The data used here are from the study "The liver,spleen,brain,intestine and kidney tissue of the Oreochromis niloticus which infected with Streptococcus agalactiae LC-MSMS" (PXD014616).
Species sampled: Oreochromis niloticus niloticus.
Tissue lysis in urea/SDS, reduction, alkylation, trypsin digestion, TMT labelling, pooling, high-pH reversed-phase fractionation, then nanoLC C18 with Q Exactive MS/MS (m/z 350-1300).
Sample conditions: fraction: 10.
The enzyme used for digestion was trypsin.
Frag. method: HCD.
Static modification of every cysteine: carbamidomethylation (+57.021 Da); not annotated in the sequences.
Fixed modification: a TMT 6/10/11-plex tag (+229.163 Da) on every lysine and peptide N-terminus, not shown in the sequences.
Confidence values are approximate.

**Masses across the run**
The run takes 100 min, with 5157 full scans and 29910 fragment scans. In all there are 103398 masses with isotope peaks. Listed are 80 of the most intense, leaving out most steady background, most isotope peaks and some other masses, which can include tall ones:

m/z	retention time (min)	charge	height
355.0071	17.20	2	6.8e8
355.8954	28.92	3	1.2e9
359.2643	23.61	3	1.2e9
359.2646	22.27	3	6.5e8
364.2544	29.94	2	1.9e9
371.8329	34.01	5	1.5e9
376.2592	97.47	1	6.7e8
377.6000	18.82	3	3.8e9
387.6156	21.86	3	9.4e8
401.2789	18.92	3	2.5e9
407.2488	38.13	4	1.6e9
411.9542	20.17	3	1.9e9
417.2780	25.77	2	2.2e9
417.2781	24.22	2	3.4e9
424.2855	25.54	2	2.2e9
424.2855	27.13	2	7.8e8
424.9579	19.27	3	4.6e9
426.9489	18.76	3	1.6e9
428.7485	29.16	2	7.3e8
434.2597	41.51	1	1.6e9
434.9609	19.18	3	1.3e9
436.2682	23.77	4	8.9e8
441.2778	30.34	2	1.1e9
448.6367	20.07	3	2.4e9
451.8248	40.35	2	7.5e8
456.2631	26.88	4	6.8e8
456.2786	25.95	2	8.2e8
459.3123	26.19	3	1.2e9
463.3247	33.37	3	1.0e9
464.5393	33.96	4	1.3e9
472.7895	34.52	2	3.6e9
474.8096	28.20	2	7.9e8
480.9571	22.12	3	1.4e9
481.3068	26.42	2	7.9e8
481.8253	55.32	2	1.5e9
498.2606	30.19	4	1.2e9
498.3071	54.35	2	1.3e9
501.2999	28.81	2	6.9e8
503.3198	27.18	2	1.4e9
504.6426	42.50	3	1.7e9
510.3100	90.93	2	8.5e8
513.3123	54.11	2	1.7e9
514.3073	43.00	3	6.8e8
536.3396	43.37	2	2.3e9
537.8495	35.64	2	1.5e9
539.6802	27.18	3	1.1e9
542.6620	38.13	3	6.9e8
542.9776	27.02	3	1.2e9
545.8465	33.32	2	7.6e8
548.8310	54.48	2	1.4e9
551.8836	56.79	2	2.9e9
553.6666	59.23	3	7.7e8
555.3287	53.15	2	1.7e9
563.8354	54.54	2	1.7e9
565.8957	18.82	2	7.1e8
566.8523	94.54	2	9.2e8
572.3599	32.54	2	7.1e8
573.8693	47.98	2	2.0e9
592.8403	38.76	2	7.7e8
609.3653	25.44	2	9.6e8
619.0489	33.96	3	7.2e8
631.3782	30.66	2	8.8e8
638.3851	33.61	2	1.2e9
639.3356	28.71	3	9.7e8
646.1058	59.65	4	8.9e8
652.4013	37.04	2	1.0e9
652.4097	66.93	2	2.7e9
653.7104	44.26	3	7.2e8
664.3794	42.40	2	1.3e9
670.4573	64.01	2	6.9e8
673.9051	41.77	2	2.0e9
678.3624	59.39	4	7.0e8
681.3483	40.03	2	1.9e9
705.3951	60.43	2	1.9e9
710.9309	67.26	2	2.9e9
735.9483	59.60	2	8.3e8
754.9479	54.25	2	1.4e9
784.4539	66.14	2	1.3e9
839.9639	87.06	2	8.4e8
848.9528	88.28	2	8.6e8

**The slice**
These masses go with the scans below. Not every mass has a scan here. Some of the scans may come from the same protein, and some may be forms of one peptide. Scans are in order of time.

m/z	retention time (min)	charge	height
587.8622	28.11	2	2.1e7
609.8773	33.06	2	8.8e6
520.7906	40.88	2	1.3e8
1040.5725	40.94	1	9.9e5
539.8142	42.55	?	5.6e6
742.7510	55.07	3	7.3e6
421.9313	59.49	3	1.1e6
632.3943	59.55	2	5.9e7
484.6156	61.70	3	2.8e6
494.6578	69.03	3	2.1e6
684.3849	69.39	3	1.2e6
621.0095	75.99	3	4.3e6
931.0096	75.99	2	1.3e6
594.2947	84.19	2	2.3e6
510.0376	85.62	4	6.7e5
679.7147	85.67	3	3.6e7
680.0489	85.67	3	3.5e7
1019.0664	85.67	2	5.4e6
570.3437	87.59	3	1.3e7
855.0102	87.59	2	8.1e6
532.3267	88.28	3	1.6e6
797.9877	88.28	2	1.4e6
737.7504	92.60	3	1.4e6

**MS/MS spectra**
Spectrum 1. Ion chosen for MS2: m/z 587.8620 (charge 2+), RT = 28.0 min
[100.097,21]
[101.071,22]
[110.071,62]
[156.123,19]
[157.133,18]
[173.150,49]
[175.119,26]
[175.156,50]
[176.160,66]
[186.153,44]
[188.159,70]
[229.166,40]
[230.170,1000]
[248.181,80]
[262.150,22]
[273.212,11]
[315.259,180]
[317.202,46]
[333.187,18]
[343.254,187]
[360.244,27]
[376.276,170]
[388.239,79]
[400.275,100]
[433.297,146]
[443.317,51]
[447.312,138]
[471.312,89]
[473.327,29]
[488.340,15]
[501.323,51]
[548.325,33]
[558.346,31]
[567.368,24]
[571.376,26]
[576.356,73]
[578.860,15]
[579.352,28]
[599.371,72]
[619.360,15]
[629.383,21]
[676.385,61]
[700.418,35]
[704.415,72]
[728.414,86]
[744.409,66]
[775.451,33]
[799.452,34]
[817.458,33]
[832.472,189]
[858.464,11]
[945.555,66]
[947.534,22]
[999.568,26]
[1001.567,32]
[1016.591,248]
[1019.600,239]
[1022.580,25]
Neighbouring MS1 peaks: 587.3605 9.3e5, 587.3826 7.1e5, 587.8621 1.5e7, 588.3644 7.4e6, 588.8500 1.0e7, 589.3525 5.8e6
Assignments: 376.276 (y1 +K); 447.312 (y2 +A); 576.356 (y3 +E); 704.415 (y4 +Q); 775.451 (y5 +A); 832.472 (y6 +G); 343.254 (b1 +I); 400.275 (b2 +G); 471.312 (b3 +A); 599.371 (b4 +Q); 728.414 (b5 +E); 799.452 (b6 +A); 558.346 (y3-H2O); 315.259 (a1); 443.317 (a3); 571.376 (a4); 700.418 (a5); 578.860 (p-H2O 2+); 579.352 (p-NH3 2+); 101.071 (immonium Q); 230.170 (cleaved tag)
Peptide: IGAQEAK
Est. probability: 99%
Likely co-fragmented peptide: SAIGADGK [z=2] - 388.239 (b2); 433.297 (y2); 501.323 (b3); 548.325 (y3); 619.360 (y4); 629.383 (b5); 676.385 (y5); 744.409 (b6)

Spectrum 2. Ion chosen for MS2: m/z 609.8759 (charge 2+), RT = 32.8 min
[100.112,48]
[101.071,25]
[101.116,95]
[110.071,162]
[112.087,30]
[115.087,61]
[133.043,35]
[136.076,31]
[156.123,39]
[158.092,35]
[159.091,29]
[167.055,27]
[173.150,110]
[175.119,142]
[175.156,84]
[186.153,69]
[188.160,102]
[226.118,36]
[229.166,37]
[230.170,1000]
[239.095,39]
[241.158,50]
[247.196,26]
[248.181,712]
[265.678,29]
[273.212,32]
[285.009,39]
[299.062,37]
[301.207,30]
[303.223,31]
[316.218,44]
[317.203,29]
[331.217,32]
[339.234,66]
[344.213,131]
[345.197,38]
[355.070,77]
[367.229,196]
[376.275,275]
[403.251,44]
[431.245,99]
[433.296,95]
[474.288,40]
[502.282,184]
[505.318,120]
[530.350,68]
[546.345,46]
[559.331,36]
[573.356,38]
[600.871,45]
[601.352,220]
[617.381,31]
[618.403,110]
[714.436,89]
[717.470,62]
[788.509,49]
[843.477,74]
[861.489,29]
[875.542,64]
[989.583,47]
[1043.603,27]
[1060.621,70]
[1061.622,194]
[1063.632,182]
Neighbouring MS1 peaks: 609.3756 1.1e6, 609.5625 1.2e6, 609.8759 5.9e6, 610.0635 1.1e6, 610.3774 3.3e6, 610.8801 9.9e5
Assignments: 376.275 (y1 +K); 505.318 (y2 +E); 618.403 (y3 +I); 717.470 (y4 +V); 788.509 (y5 +A); 875.542 (y6 +S); 344.213 (b1 +N); 431.245 (b2 +S); 502.282 (b3 +A); 601.352 (b4 +V); 714.436 (b5 +I); 843.477 (b6 +E); 316.218 (a1); 403.251 (a2); 474.288 (a3); 573.356 (a4); 600.871 (p-H2O 2+); 230.170 (cleaved tag)
Peptide: NSAVIEK
Est. probability: 90%

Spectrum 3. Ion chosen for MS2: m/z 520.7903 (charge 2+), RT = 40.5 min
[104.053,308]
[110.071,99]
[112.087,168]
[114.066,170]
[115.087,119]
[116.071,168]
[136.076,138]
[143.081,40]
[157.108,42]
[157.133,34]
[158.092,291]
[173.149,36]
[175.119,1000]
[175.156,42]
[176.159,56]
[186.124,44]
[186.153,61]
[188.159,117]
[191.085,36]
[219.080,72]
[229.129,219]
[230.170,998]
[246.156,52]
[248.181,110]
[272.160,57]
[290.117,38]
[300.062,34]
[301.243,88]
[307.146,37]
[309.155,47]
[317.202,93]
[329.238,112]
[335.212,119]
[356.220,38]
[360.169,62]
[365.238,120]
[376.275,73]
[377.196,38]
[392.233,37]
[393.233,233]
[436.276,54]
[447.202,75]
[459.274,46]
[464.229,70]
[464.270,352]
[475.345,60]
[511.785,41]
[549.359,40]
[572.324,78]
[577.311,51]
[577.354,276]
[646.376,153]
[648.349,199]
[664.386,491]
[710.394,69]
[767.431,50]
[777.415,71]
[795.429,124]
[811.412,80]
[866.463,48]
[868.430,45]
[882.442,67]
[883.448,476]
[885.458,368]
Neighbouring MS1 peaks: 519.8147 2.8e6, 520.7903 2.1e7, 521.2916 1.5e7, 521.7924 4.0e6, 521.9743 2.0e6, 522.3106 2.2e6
Assignments: 175.119 (y1 +R); 246.156 (y2 +A); 377.196 (y3 +M); 464.229 (y4 +S); 577.311 (y5 +I); 648.349 (y6 +A); 393.233 (b1 +Y); 464.270 (b2 +A); 577.354 (b3 +I); 664.386 (b4 +S); 795.429 (b5 +M); 866.463 (b6 +A); 157.108 (y1-H2O); 158.092 (y1-NH3); 229.129 (y2-NH3); 360.169 (y3-NH3); 447.202 (y4-NH3); 646.376 (b4-H2O); 777.415 (b5-H2O); 365.238 (a1); 436.276 (a2); 549.359 (a3); 767.431 (a5); 511.785 (p-H2O 2+); 191.085 (int SM-CO); 219.080 (int SM); 272.160 (int AIS); 290.117 (int SMA); 104.053 (immonium M); 112.087 (immonium R-NH3); 136.076 (immonium Y); 230.170 (cleaved tag)
Peptide: YAISMAR
Est. probability: 99%

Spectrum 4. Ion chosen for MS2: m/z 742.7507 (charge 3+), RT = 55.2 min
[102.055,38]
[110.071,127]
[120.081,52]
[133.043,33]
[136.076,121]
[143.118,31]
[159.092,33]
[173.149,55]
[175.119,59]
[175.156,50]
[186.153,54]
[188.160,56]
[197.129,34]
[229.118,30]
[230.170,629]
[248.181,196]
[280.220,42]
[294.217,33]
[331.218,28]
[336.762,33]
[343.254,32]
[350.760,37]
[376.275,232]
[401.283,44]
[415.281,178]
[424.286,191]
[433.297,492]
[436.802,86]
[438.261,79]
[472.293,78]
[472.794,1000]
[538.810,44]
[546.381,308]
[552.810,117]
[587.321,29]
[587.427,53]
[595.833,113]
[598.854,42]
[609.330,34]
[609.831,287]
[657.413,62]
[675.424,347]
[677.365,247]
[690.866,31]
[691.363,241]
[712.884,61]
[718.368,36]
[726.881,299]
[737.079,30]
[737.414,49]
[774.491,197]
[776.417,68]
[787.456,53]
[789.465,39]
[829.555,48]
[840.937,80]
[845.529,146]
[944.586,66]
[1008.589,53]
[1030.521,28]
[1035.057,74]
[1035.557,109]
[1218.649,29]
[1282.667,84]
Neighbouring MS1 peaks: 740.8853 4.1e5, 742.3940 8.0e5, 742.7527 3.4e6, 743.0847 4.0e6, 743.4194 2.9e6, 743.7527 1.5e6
Assignments: 376.275 (y1 +K); 433.297 (y2 +G); 546.381 (y3 +L); 675.424 (y4 +E); 774.491 (y5 +V); 845.529 (y6 +A); 1008.589 (y7 +Y); 1282.667 (y9 +CN); 587.427 (b1 +K); 294.217 (b1 2+); 350.760 (b2 2+ +L); 829.555 (b3 +E); 415.281 (b3 2+); 944.586 (b4 +N[Deamidated]); 472.794 (b4 2+); 552.810 (b5 2+ +C); 1218.649 (b6 +N); 609.831 (b6 2+); 691.363 (b7 2+ +Y); 726.881 (b8 2+ +A); 776.417 (b9 2+ +V); 840.937 (b10 2+ +E); 657.413 (y4-H2O); 718.368 (b8-NH3 2+); 737.079 (p-NH3 3+); 229.118 (int VE); 102.055 (immonium E); 133.043 (immonium C(cam)); 136.076 (immonium Y); 230.170 (cleaved tag); 737.414 (p-NH3 3+ isotope)
Peptide: KLEN[Deamidated]CNYAVELGK
Est. probability: 99%

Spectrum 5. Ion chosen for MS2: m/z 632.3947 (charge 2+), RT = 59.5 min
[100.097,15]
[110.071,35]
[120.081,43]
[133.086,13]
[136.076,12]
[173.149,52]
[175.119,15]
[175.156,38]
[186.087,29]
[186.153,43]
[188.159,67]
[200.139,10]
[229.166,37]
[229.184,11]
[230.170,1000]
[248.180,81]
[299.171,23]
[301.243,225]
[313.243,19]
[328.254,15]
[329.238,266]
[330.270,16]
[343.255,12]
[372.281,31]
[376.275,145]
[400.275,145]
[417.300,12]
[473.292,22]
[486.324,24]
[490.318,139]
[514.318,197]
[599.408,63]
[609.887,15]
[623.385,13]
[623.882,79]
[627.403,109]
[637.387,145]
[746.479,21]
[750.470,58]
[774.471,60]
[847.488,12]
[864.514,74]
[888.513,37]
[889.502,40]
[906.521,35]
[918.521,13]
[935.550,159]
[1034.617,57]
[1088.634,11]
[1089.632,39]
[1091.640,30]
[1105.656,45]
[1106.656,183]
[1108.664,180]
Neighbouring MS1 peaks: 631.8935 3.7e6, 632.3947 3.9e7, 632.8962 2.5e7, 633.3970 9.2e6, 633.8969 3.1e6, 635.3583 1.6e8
Assignments: 376.275 (y1 +K); 490.318 (y2 +N); 637.387 (y3 +F); 750.470 (y4 +L); 864.514 (y5 +N); 935.550 (y6 +A); 329.238 (b1 +V); 400.275 (b2 +A); 514.318 (b3 +N); 627.403 (b4 +L); 774.471 (b5 +F); 888.513 (b6 +N); 473.292 (y2-NH3); 847.488 (y5-NH3); 918.521 (y6-NH3); 301.243 (a1); 372.281 (a2); 486.324 (a3); 599.408 (a4); 746.479 (a5); 623.385 (p-H2O 2+); 623.882 (p-NH3 2+); 186.087 (int AN); 299.171 (int ANL); 120.081 (immonium F); 230.170 (cleaved tag)
Peptide: VANLFNK
Est. probability: 99%

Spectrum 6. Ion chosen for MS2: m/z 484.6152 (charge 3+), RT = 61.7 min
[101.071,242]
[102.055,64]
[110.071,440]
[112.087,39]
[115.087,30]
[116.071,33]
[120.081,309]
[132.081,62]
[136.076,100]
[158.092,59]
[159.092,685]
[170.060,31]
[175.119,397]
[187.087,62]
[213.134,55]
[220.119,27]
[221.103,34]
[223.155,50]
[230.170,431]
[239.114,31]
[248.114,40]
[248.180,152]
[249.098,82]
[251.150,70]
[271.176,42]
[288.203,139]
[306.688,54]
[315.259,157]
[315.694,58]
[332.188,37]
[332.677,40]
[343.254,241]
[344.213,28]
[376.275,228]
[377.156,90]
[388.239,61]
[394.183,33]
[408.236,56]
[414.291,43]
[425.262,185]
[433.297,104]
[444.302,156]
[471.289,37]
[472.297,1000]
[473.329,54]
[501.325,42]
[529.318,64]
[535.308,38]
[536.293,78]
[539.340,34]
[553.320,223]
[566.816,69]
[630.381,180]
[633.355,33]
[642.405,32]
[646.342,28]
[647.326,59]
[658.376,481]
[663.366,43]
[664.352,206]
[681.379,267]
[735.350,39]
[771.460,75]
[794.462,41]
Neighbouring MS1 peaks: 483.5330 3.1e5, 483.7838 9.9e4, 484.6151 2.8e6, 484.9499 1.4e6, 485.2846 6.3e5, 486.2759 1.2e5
Assignments: 175.119 (y1 +R); 288.203 (y2 +L); 425.262 (y3 +H); 213.134 (y3 2+); 553.320 (y4 +Q); 681.379 (y5 +Q); 794.462 (y6 +I); 343.254 (b1 +I); 472.297 (b2 +E); 658.376 (b3 +W); 771.460 (b4 +I); 158.092 (y1-NH3); 271.176 (y2-NH3); 408.236 (y3-NH3); 535.308 (y4-H2O); 536.293 (y4-NH3); 664.352 (y5-NH3); 332.677 (y5-NH3 2+); 315.259 (a1); 444.302 (a2); 630.381 (a3); 223.155 (int HL-CO); 251.150 (int HL); 394.183 (int QQH); 101.071 (immonium Q); 102.055 (immonium E); 110.071 (immonium H); 112.087 (immonium R-NH3); 159.092 (immonium W); 230.170 (cleaved tag)
Peptide: IEWIQQHLR
Est. probability: 99%

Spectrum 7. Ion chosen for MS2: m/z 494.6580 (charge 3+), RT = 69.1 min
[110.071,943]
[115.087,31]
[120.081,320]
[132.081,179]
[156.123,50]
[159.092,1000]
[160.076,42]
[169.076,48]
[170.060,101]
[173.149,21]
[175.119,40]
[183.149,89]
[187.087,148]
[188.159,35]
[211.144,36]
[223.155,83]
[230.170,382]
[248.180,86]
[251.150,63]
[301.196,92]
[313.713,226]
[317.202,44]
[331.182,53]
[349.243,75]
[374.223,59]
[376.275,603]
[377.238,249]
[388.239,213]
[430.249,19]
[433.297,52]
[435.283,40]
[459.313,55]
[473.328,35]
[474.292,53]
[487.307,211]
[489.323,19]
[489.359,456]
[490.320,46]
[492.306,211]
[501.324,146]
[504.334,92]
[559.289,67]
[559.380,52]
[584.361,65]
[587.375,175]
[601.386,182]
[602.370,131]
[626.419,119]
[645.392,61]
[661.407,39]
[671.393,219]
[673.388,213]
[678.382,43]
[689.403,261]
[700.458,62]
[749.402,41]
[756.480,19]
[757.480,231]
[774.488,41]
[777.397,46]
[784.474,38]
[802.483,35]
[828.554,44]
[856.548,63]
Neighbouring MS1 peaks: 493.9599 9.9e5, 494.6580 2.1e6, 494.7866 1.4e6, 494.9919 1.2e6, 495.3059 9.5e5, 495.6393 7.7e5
Assignments: 376.275 (y1 +K); 489.359 (y2 +L); 626.419 (y3 +H); 313.713 (y3 2+); 377.238 (b1 +F); 474.292 (b2 +P); 587.375 (b3 +I); 700.458 (b4 +L); 757.480 (b5 +G); 856.548 (b6 +V); 349.243 (a1); 559.380 (a3); 828.554 (a6); 183.149 (int PI-CO); 211.144 (int PI); 223.155 (int HL-CO); 251.150 (int HL); 110.071 (immonium H); 120.081 (immonium F); 230.170 (cleaved tag)
Peptide: FPILGVHLK
Est. probability: 99%

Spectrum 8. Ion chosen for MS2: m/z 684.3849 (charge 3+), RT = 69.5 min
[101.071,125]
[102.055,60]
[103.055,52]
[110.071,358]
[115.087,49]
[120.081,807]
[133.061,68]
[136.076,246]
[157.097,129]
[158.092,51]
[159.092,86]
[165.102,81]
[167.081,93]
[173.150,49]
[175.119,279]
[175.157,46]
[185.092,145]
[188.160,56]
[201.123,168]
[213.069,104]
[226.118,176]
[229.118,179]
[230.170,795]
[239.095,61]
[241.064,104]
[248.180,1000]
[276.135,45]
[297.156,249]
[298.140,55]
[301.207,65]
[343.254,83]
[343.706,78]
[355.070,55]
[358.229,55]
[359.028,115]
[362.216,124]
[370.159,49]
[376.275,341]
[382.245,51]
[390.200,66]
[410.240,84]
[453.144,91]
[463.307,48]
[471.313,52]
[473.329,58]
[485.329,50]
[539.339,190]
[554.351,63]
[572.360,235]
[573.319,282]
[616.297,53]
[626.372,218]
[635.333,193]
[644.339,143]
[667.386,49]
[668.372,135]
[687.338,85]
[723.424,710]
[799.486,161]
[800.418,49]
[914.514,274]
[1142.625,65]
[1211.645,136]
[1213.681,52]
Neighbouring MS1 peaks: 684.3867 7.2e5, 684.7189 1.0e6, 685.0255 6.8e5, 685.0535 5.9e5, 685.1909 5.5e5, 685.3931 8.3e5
Assignments: 376.275 (y1 +K); 539.339 (y2 +Y); 626.372 (y3 +S); 723.424 (y4 +P); 362.216 (y4 2+); 358.229 (b1 +Q); 573.319 (b3 +SQ); 799.486 (b5 +LI); 914.514 (b6 +D); 1142.625 (b8 +LD); 1211.645 (b9-H2O); 101.071 (immonium Q); 136.076 (immonium Y); 230.170 (cleaved tag)
Peptide: QSQLIDLDSVPSYK
Est. probability: 99%

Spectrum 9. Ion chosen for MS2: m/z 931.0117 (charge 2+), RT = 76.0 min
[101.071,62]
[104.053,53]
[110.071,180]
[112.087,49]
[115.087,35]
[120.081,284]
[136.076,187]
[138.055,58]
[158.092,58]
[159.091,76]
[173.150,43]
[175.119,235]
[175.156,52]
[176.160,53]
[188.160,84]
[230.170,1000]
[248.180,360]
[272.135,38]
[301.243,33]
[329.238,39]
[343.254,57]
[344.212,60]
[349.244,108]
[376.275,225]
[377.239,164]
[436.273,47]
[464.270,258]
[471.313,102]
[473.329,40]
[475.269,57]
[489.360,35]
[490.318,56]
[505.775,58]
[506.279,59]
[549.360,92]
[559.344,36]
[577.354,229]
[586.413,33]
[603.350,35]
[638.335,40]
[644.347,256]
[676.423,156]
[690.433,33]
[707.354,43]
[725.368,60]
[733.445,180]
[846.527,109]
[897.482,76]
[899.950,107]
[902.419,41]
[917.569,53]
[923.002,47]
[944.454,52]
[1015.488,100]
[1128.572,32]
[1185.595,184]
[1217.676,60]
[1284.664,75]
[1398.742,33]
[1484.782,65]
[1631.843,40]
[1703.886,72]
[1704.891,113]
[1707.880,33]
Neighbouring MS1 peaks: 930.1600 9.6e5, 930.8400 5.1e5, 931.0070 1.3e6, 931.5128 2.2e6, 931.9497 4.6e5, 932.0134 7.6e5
Assignments: 175.119 (y1 +R); 644.347 (y6); 944.454 (y9 +GQD); 1015.488 (y10 +A); 1128.572 (y11 +I); 1185.595 (y12 +G); 1284.664 (y13 +V); 1484.782 (y15 +SL); 377.239 (b1 +F); 464.270 (b2 +S); 577.354 (b3 +L); 676.423 (b4 +V); 733.445 (b5 +G); 846.527 (b6 +I); 917.569 (b7 +A); 1217.676 (b10 +GQD); 158.092 (y1-NH3); 272.135 (y2-NH3); 559.344 (b3-H2O); 349.244 (a1); 436.273 (a2); 549.360 (a3); 101.071 (immonium Q); 112.087 (immonium R-NH3); 120.081 (immonium F); 230.170 (cleaved tag)
Peptide: FSLVGIAGQDLNAGNR
Est. probability: 99%

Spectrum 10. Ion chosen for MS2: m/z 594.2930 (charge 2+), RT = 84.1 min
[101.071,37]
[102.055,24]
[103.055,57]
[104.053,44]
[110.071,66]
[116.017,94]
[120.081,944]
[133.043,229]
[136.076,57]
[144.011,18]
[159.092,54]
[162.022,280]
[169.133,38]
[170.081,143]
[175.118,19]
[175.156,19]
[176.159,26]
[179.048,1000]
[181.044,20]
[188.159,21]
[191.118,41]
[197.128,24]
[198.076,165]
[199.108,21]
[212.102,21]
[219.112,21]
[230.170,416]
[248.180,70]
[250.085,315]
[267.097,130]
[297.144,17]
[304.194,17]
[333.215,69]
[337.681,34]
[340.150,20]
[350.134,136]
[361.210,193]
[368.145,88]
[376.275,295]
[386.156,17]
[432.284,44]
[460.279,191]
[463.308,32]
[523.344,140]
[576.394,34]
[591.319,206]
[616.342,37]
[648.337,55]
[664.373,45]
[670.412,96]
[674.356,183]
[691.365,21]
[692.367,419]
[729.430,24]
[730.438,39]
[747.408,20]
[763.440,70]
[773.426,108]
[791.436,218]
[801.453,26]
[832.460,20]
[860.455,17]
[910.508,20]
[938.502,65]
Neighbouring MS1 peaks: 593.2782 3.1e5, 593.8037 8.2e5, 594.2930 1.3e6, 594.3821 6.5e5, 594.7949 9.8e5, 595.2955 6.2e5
Assignments: 179.048 (y1 +C); 250.085 (y2 +A); 361.210 (b1 +M); 460.279 (b2 +V); 591.319 (b3 +M); 692.367 (b4 +T); 791.436 (b5 +V); 938.502 (b6 +F); 674.356 (b4-H2O); 773.426 (b5-H2O); 333.215 (a1); 432.284 (a2); 664.373 (a4); 763.440 (a5); 910.508 (a6); 191.118 (int FA-CO); 219.112 (int FA); 104.053 (immonium M); 120.081 (immonium F); 133.043 (immonium C(cam)); 230.170 (cleaved tag)
Peptide: MVMTVFAC
Est. probability: 99%

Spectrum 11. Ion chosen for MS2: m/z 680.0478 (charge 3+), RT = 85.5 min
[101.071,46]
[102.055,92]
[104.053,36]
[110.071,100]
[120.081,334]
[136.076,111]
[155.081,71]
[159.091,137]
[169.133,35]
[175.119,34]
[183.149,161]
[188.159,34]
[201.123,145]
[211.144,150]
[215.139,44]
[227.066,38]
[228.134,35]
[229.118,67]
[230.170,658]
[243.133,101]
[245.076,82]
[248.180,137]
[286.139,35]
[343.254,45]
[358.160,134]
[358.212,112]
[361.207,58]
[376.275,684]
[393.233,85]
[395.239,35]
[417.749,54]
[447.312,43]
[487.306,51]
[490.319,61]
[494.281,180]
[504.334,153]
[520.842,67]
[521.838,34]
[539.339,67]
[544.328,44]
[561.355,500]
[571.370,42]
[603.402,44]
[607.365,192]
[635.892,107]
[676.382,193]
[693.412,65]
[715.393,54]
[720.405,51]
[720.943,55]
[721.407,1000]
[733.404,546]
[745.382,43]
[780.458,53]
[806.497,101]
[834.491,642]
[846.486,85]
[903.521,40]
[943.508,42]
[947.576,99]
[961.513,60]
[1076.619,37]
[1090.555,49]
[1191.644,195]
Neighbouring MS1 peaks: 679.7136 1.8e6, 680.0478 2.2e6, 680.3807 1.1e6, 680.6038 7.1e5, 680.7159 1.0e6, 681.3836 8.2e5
Assignments: 376.275 (y1 +K); 504.334 (y2 +Q); 561.355 (y3 +G); 676.382 (y4 +D); 733.404 (y5 +G); 846.486 (y6 +L); 961.513 (y7 +D); 1090.555 (y8 +E); 393.233 (b1 +Y); 494.281 (b2 +T); 607.365 (b3 +L); 721.407 (b4 +N); 834.491 (b5 +I); 947.576 (b6 +L); 1076.619 (b7 +E); 1191.644 (b8 +D); 487.306 (y2-NH3); 544.328 (y3-NH3); 715.393 (y5-H2O); 943.508 (y7-H2O); 693.412 (a4); 806.497 (a5); 201.123 (int DL-CO); 215.139 (int TL); 227.066 (int ED-H2O); 228.134 (int LN); 229.118 (int DL); 243.133 (int LE); 245.076 (int ED); 286.139 (int DLG); 358.160 (int LED); 101.071 (immonium Q); 102.055 (immonium E); 136.076 (immonium Y); 230.170 (cleaved tag)
Peptide: YTLNILEDLGDGQK as its M+1 isotope
Est. probability: 99%

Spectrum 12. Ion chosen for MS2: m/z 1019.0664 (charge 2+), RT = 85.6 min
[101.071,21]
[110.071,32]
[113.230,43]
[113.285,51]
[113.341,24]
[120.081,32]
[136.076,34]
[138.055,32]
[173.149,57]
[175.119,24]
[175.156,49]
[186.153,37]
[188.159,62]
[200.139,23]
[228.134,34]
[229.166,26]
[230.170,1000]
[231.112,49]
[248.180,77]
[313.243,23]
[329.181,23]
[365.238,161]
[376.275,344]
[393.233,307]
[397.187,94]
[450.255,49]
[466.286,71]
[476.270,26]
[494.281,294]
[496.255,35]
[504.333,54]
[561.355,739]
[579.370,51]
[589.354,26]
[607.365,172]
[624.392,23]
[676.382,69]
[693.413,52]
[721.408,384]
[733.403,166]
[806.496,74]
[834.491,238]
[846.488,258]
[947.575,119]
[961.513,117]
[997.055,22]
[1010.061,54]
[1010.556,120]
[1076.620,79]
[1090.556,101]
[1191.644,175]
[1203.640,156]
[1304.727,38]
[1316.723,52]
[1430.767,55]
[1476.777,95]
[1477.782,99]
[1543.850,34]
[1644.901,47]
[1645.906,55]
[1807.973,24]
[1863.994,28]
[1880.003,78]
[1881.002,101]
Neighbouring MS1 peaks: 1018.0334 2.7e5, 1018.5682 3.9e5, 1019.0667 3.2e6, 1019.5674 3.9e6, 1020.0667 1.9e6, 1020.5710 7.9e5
Assignments: 376.275 (y1 +K); 504.333 (y2 +Q); 561.355 (y3 +G); 676.382 (y4 +D); 733.403 (y5 +G); 846.488 (y6 +L); 961.513 (y7 +D); 1090.556 (y8 +E); 1203.640 (y9 +L); 1316.723 (y10 +I); 1430.767 (y11 +N); 1543.850 (y12 +L); 1644.901 (y13 +T); 393.233 (b1 +Y); 494.281 (b2 +T); 607.365 (b3 +L); 721.408 (b4 +N); 834.491 (b5 +I); 947.575 (b6 +L); 1076.620 (b7 +E); 1191.644 (b8 +D); 1304.727 (b9 +L); 1476.777 (b11 +GD); 476.270 (b2-H2O); 589.354 (b3-H2O); 365.238 (a1); 466.286 (a2); 579.370 (a3); 693.413 (a4); 806.496 (a5); 1010.061 (p-H2O 2+); 1010.556 (p-NH3 2+); 200.139 (int LN-CO); 228.134 (int LN); 329.181 (int TLN); 101.071 (immonium Q); 136.076 (immonium Y); 230.170 (cleaved tag); 1477.782 (b11 isotope); 1645.906 (y13 isotope)
Peptide: YTLNILEDLGDGQK
Est. probability: 99%

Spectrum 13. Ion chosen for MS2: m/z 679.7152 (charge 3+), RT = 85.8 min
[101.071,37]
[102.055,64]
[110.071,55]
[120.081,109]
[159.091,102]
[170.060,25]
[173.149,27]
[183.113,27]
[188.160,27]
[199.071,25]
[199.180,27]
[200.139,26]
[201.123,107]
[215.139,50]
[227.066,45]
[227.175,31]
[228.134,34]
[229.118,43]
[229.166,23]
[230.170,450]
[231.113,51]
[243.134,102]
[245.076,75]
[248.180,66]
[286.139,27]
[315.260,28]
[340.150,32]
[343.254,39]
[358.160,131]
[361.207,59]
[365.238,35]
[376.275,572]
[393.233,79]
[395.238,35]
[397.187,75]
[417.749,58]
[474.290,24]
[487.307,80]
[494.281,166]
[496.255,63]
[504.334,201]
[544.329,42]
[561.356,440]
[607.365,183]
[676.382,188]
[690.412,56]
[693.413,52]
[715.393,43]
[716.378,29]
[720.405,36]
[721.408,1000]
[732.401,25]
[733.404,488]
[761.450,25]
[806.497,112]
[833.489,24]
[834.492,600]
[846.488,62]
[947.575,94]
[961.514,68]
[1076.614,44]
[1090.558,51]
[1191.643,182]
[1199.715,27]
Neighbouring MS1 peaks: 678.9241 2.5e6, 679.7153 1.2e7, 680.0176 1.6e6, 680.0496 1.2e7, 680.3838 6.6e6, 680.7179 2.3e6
Same neutral mass as scan 12, at another charge and at about the same time. Shared peaks include that scan's y1, y2, y3, y4, y5, y6, y7 and y8.
Assignments: 376.275 (y1 +K); 504.334 (y2 +Q); 561.356 (y3 +G); 676.382 (y4 +D); 733.404 (y5 +G); 846.488 (y6 +L); 961.514 (y7 +D); 1090.558 (y8 +E); 393.233 (b1 +Y); 494.281 (b2 +T); 607.365 (b3 +L); 721.408 (b4 +N); 834.492 (b5 +I); 947.575 (b6 +L); 1076.614 (b7 +E); 1191.643 (b8 +D); 487.307 (y2-NH3); 544.329 (y3-NH3); 715.393 (y5-H2O); 716.378 (y5-NH3); 365.238 (a1); 693.413 (a4); 806.497 (a5); 199.180 (int IL-CO); 200.139 (int LN-CO); 201.123 (int DL-CO); 215.139 (int TL); 227.066 (int ED-H2O); 227.175 (int IL); 228.134 (int LN); 229.118 (int DL); 243.134 (int LE); 245.076 (int ED); 286.139 (int DLG); 340.150 (int LED-H2O); 358.160 (int LED); 101.071 (immonium Q); 102.055 (immonium E); 230.170 (cleaved tag)
Peptide: YTLNILEDLGDGQK
Est. probability: 99%

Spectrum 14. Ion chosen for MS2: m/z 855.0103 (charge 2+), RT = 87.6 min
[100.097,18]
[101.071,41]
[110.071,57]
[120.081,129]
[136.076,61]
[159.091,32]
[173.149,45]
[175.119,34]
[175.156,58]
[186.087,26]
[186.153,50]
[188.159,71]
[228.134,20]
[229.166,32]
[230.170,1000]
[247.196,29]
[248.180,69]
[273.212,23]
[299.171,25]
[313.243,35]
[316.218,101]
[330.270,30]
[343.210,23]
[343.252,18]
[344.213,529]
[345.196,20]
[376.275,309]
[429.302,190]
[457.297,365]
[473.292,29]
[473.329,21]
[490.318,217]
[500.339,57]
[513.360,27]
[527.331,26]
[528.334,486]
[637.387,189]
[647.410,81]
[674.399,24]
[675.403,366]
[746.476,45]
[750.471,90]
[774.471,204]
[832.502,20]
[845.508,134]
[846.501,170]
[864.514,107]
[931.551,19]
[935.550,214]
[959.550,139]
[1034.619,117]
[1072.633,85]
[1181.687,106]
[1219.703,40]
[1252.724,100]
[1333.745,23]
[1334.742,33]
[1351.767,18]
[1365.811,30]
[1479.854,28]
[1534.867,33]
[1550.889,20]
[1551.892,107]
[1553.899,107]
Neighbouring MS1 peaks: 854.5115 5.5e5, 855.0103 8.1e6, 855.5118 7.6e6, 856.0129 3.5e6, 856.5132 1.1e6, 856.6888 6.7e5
Compared with scan 5, the neutral mass is about 445.23 Da heavier. The peaks in common include scan 5's y1, y2, y3, y4, y5 and y6. Moved by the same mass: that scan's b1 to 774.471 (b5 here), b2 to 845.508 (b6 here), b3 to 959.550 (b7 here), b4 to 1072.633 (b8 here), b5 to 1219.703 (b9 here).
Assignments: 376.275 (y1 +K); 490.318 (y2 +N); 637.387 (y3 +F); 750.471 (y4 +L); 864.514 (y5 +N); 935.550 (y6 +A); 1034.619 (y7 +V); 1181.687 (y8 +F); 1252.724 (y9 +A); 1365.811 (y10 +L); 344.213 (b1 +N); 457.297 (b2 +L); 528.334 (b3 +A); 675.403 (b4 +F); 774.471 (b5 +V); 845.508 (b6 +A); 959.550 (b7 +N); 1072.633 (b8 +L); 1219.703 (b9 +F); 1333.745 (b10 +N); 473.292 (y2-NH3); 316.218 (a1); 429.302 (a2); 500.339 (a3); 647.410 (a4); 746.476 (a5); 931.551 (a7); 846.501 (p-NH3 2+); 186.087 (int AN); 228.134 (int NL); 299.171 (int ANL); 120.081 (immonium F); 230.170 (cleaved tag); 1334.742 (b10 isotope)
Peptide: NLAFVANLFNK
Est. probability: 99%

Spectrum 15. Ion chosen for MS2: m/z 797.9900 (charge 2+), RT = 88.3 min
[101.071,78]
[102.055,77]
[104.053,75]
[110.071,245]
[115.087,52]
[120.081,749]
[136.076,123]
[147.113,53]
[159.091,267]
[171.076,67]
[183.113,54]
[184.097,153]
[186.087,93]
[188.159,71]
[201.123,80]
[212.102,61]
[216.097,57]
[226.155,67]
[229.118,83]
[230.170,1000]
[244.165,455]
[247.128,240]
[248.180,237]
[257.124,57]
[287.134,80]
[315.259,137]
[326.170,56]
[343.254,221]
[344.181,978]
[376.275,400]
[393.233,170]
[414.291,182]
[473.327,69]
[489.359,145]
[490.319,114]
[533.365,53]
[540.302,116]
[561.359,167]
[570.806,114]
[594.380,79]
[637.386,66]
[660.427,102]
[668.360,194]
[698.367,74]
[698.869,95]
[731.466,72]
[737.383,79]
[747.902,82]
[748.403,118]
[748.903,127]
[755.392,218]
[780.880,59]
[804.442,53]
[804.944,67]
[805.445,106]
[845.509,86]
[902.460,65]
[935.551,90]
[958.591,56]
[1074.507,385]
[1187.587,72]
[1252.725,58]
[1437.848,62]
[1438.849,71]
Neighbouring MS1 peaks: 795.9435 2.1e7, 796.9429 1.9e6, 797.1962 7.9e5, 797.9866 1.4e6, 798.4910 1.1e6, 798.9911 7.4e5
Relative to scan 14, the neutral mass is about 114.04 Da lighter. The peaks in common include that scan's y1, y2, y3, y6 and y9. Moved by the same mass: that scan's b2 to 343.254 (b1 here), b3 to 414.291 (b2 here), b4 to 561.359 (b3 here), b5 to 660.427 (b4 here), b6 to 731.466 (b5 here).
Assignments: 376.275 (y1 +K); 490.319 (y2 +N); 637.386 (y3 +F); 935.551 (y6 +ANL); 1252.725 (y9 +AFV); 343.254 (b1 +L); 414.291 (b2 +A); 561.359 (b3 +F); 660.427 (b4 +V); 731.466 (b5 +A); 845.509 (b6 +N); 958.591 (b7 +L); 315.259 (a1); 533.365 (a3); 120.081 (immonium F); 230.170 (cleaved tag)
Peptide: LAFVANLFNK
Est. probability: 99%

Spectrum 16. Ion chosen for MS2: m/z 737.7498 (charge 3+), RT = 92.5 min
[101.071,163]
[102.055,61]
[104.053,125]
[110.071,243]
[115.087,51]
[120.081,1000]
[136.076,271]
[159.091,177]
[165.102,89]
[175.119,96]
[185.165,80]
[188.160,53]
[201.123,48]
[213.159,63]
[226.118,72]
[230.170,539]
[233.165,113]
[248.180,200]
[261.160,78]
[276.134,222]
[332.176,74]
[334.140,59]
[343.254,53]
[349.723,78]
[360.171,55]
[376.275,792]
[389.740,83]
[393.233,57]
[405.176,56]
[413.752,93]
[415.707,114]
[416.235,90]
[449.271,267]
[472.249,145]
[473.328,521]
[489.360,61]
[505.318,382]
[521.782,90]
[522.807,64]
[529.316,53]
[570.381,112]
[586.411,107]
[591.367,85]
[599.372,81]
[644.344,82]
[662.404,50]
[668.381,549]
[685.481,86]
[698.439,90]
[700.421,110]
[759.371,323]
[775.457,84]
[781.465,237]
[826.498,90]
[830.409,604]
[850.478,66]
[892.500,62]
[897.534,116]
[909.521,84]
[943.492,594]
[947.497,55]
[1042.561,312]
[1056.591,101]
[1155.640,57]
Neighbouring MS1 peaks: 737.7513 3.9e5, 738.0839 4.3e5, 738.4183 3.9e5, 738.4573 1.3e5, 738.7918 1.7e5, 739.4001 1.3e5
Assignments: 376.275 (y1 +K); 505.318 (y2 +E); 668.381 (y3 +Y); 781.465 (y4 +L); 909.521 (y5 +Q); 1056.591 (y6 +F); 416.235 (b2 +AD); 529.316 (b3 +I); 644.344 (b4 +D); 759.371 (b5 +D); 830.409 (b6 +A); 943.492 (b7 +L); 1042.561 (b8 +V); 1155.640 (b9 +I); 892.500 (y5-NH3); 947.497 (y14-NH3 2+); 185.165 (int LV-CO); 213.159 (int LV); 233.165 (int IF-CO); 261.160 (int IF); 276.134 (int FQ); 101.071 (immonium Q); 102.055 (immonium E); 120.081 (immonium F); 136.076 (immonium Y); 230.170 (cleaved tag)
Peptide: ADIDDALVIFQLYEK
Est. probability: 99%

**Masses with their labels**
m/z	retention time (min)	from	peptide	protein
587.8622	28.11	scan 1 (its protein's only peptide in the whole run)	IGAQEAK	ECHS1 (rests on one peptide)
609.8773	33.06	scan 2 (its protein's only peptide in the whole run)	NSAVIEK	Zgc:153184 (A0A669DXC6) (rests on one peptide)
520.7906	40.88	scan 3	YAISMAR	LCP1
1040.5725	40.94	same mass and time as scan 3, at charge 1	YAISMAR	LCP1
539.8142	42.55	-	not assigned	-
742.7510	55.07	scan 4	KLEN[Deamidated]CNYAVELGK	LCP1
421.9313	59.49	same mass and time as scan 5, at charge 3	VANLFNK	LCP1
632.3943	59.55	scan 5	VANLFNK	LCP1
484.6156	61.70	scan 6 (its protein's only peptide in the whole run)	IEWIQQHLR	GAS7 (rests on one peptide)
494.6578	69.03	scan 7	FPILGVHLK	RASGRP2
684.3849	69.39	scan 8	QSQLIDLDSVPSYK	RASGRP2
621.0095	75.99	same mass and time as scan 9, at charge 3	FSLVGIAGQDLNAGNR	LCP1
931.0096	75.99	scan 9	FSLVGIAGQDLNAGNR	LCP1
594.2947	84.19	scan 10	MVMTVFAC	LCP1
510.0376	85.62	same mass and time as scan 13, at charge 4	YTLNILEDLGDGQK	LCP1
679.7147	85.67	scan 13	YTLNILEDLGDGQK	LCP1
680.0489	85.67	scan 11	YTLNILEDLGDGQK as its M+1 isotope	LCP1
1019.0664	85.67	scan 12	YTLNILEDLGDGQK	LCP1
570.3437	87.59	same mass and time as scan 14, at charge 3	NLAFVANLFNK	LCP1
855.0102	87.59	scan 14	NLAFVANLFNK	LCP1
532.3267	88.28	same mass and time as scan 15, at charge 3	LAFVANLFNK	LCP1
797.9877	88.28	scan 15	LAFVANLFNK	LCP1
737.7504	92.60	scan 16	ADIDDALVIFQLYEK	LCP1

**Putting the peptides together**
- Scans 3, 4, 5, 9, 10, 11, 12, 13, 14, 15 and 16: 9 peptides of Lymphocyte cytosolic protein 1 (L-plastin) (LCP1, A0A669DPK6). These scans cover residues 369-379, 424-438, 462-474, 479-494, 508-521, 590-596 and 616-623 of its 631 residues.
- Scans 7 and 8: 2 peptides of RAS guanyl releasing protein 2 (RASGRP2, A0A669DMT7). These scans cover residues 113-126 and 299-307 of its 592 residues.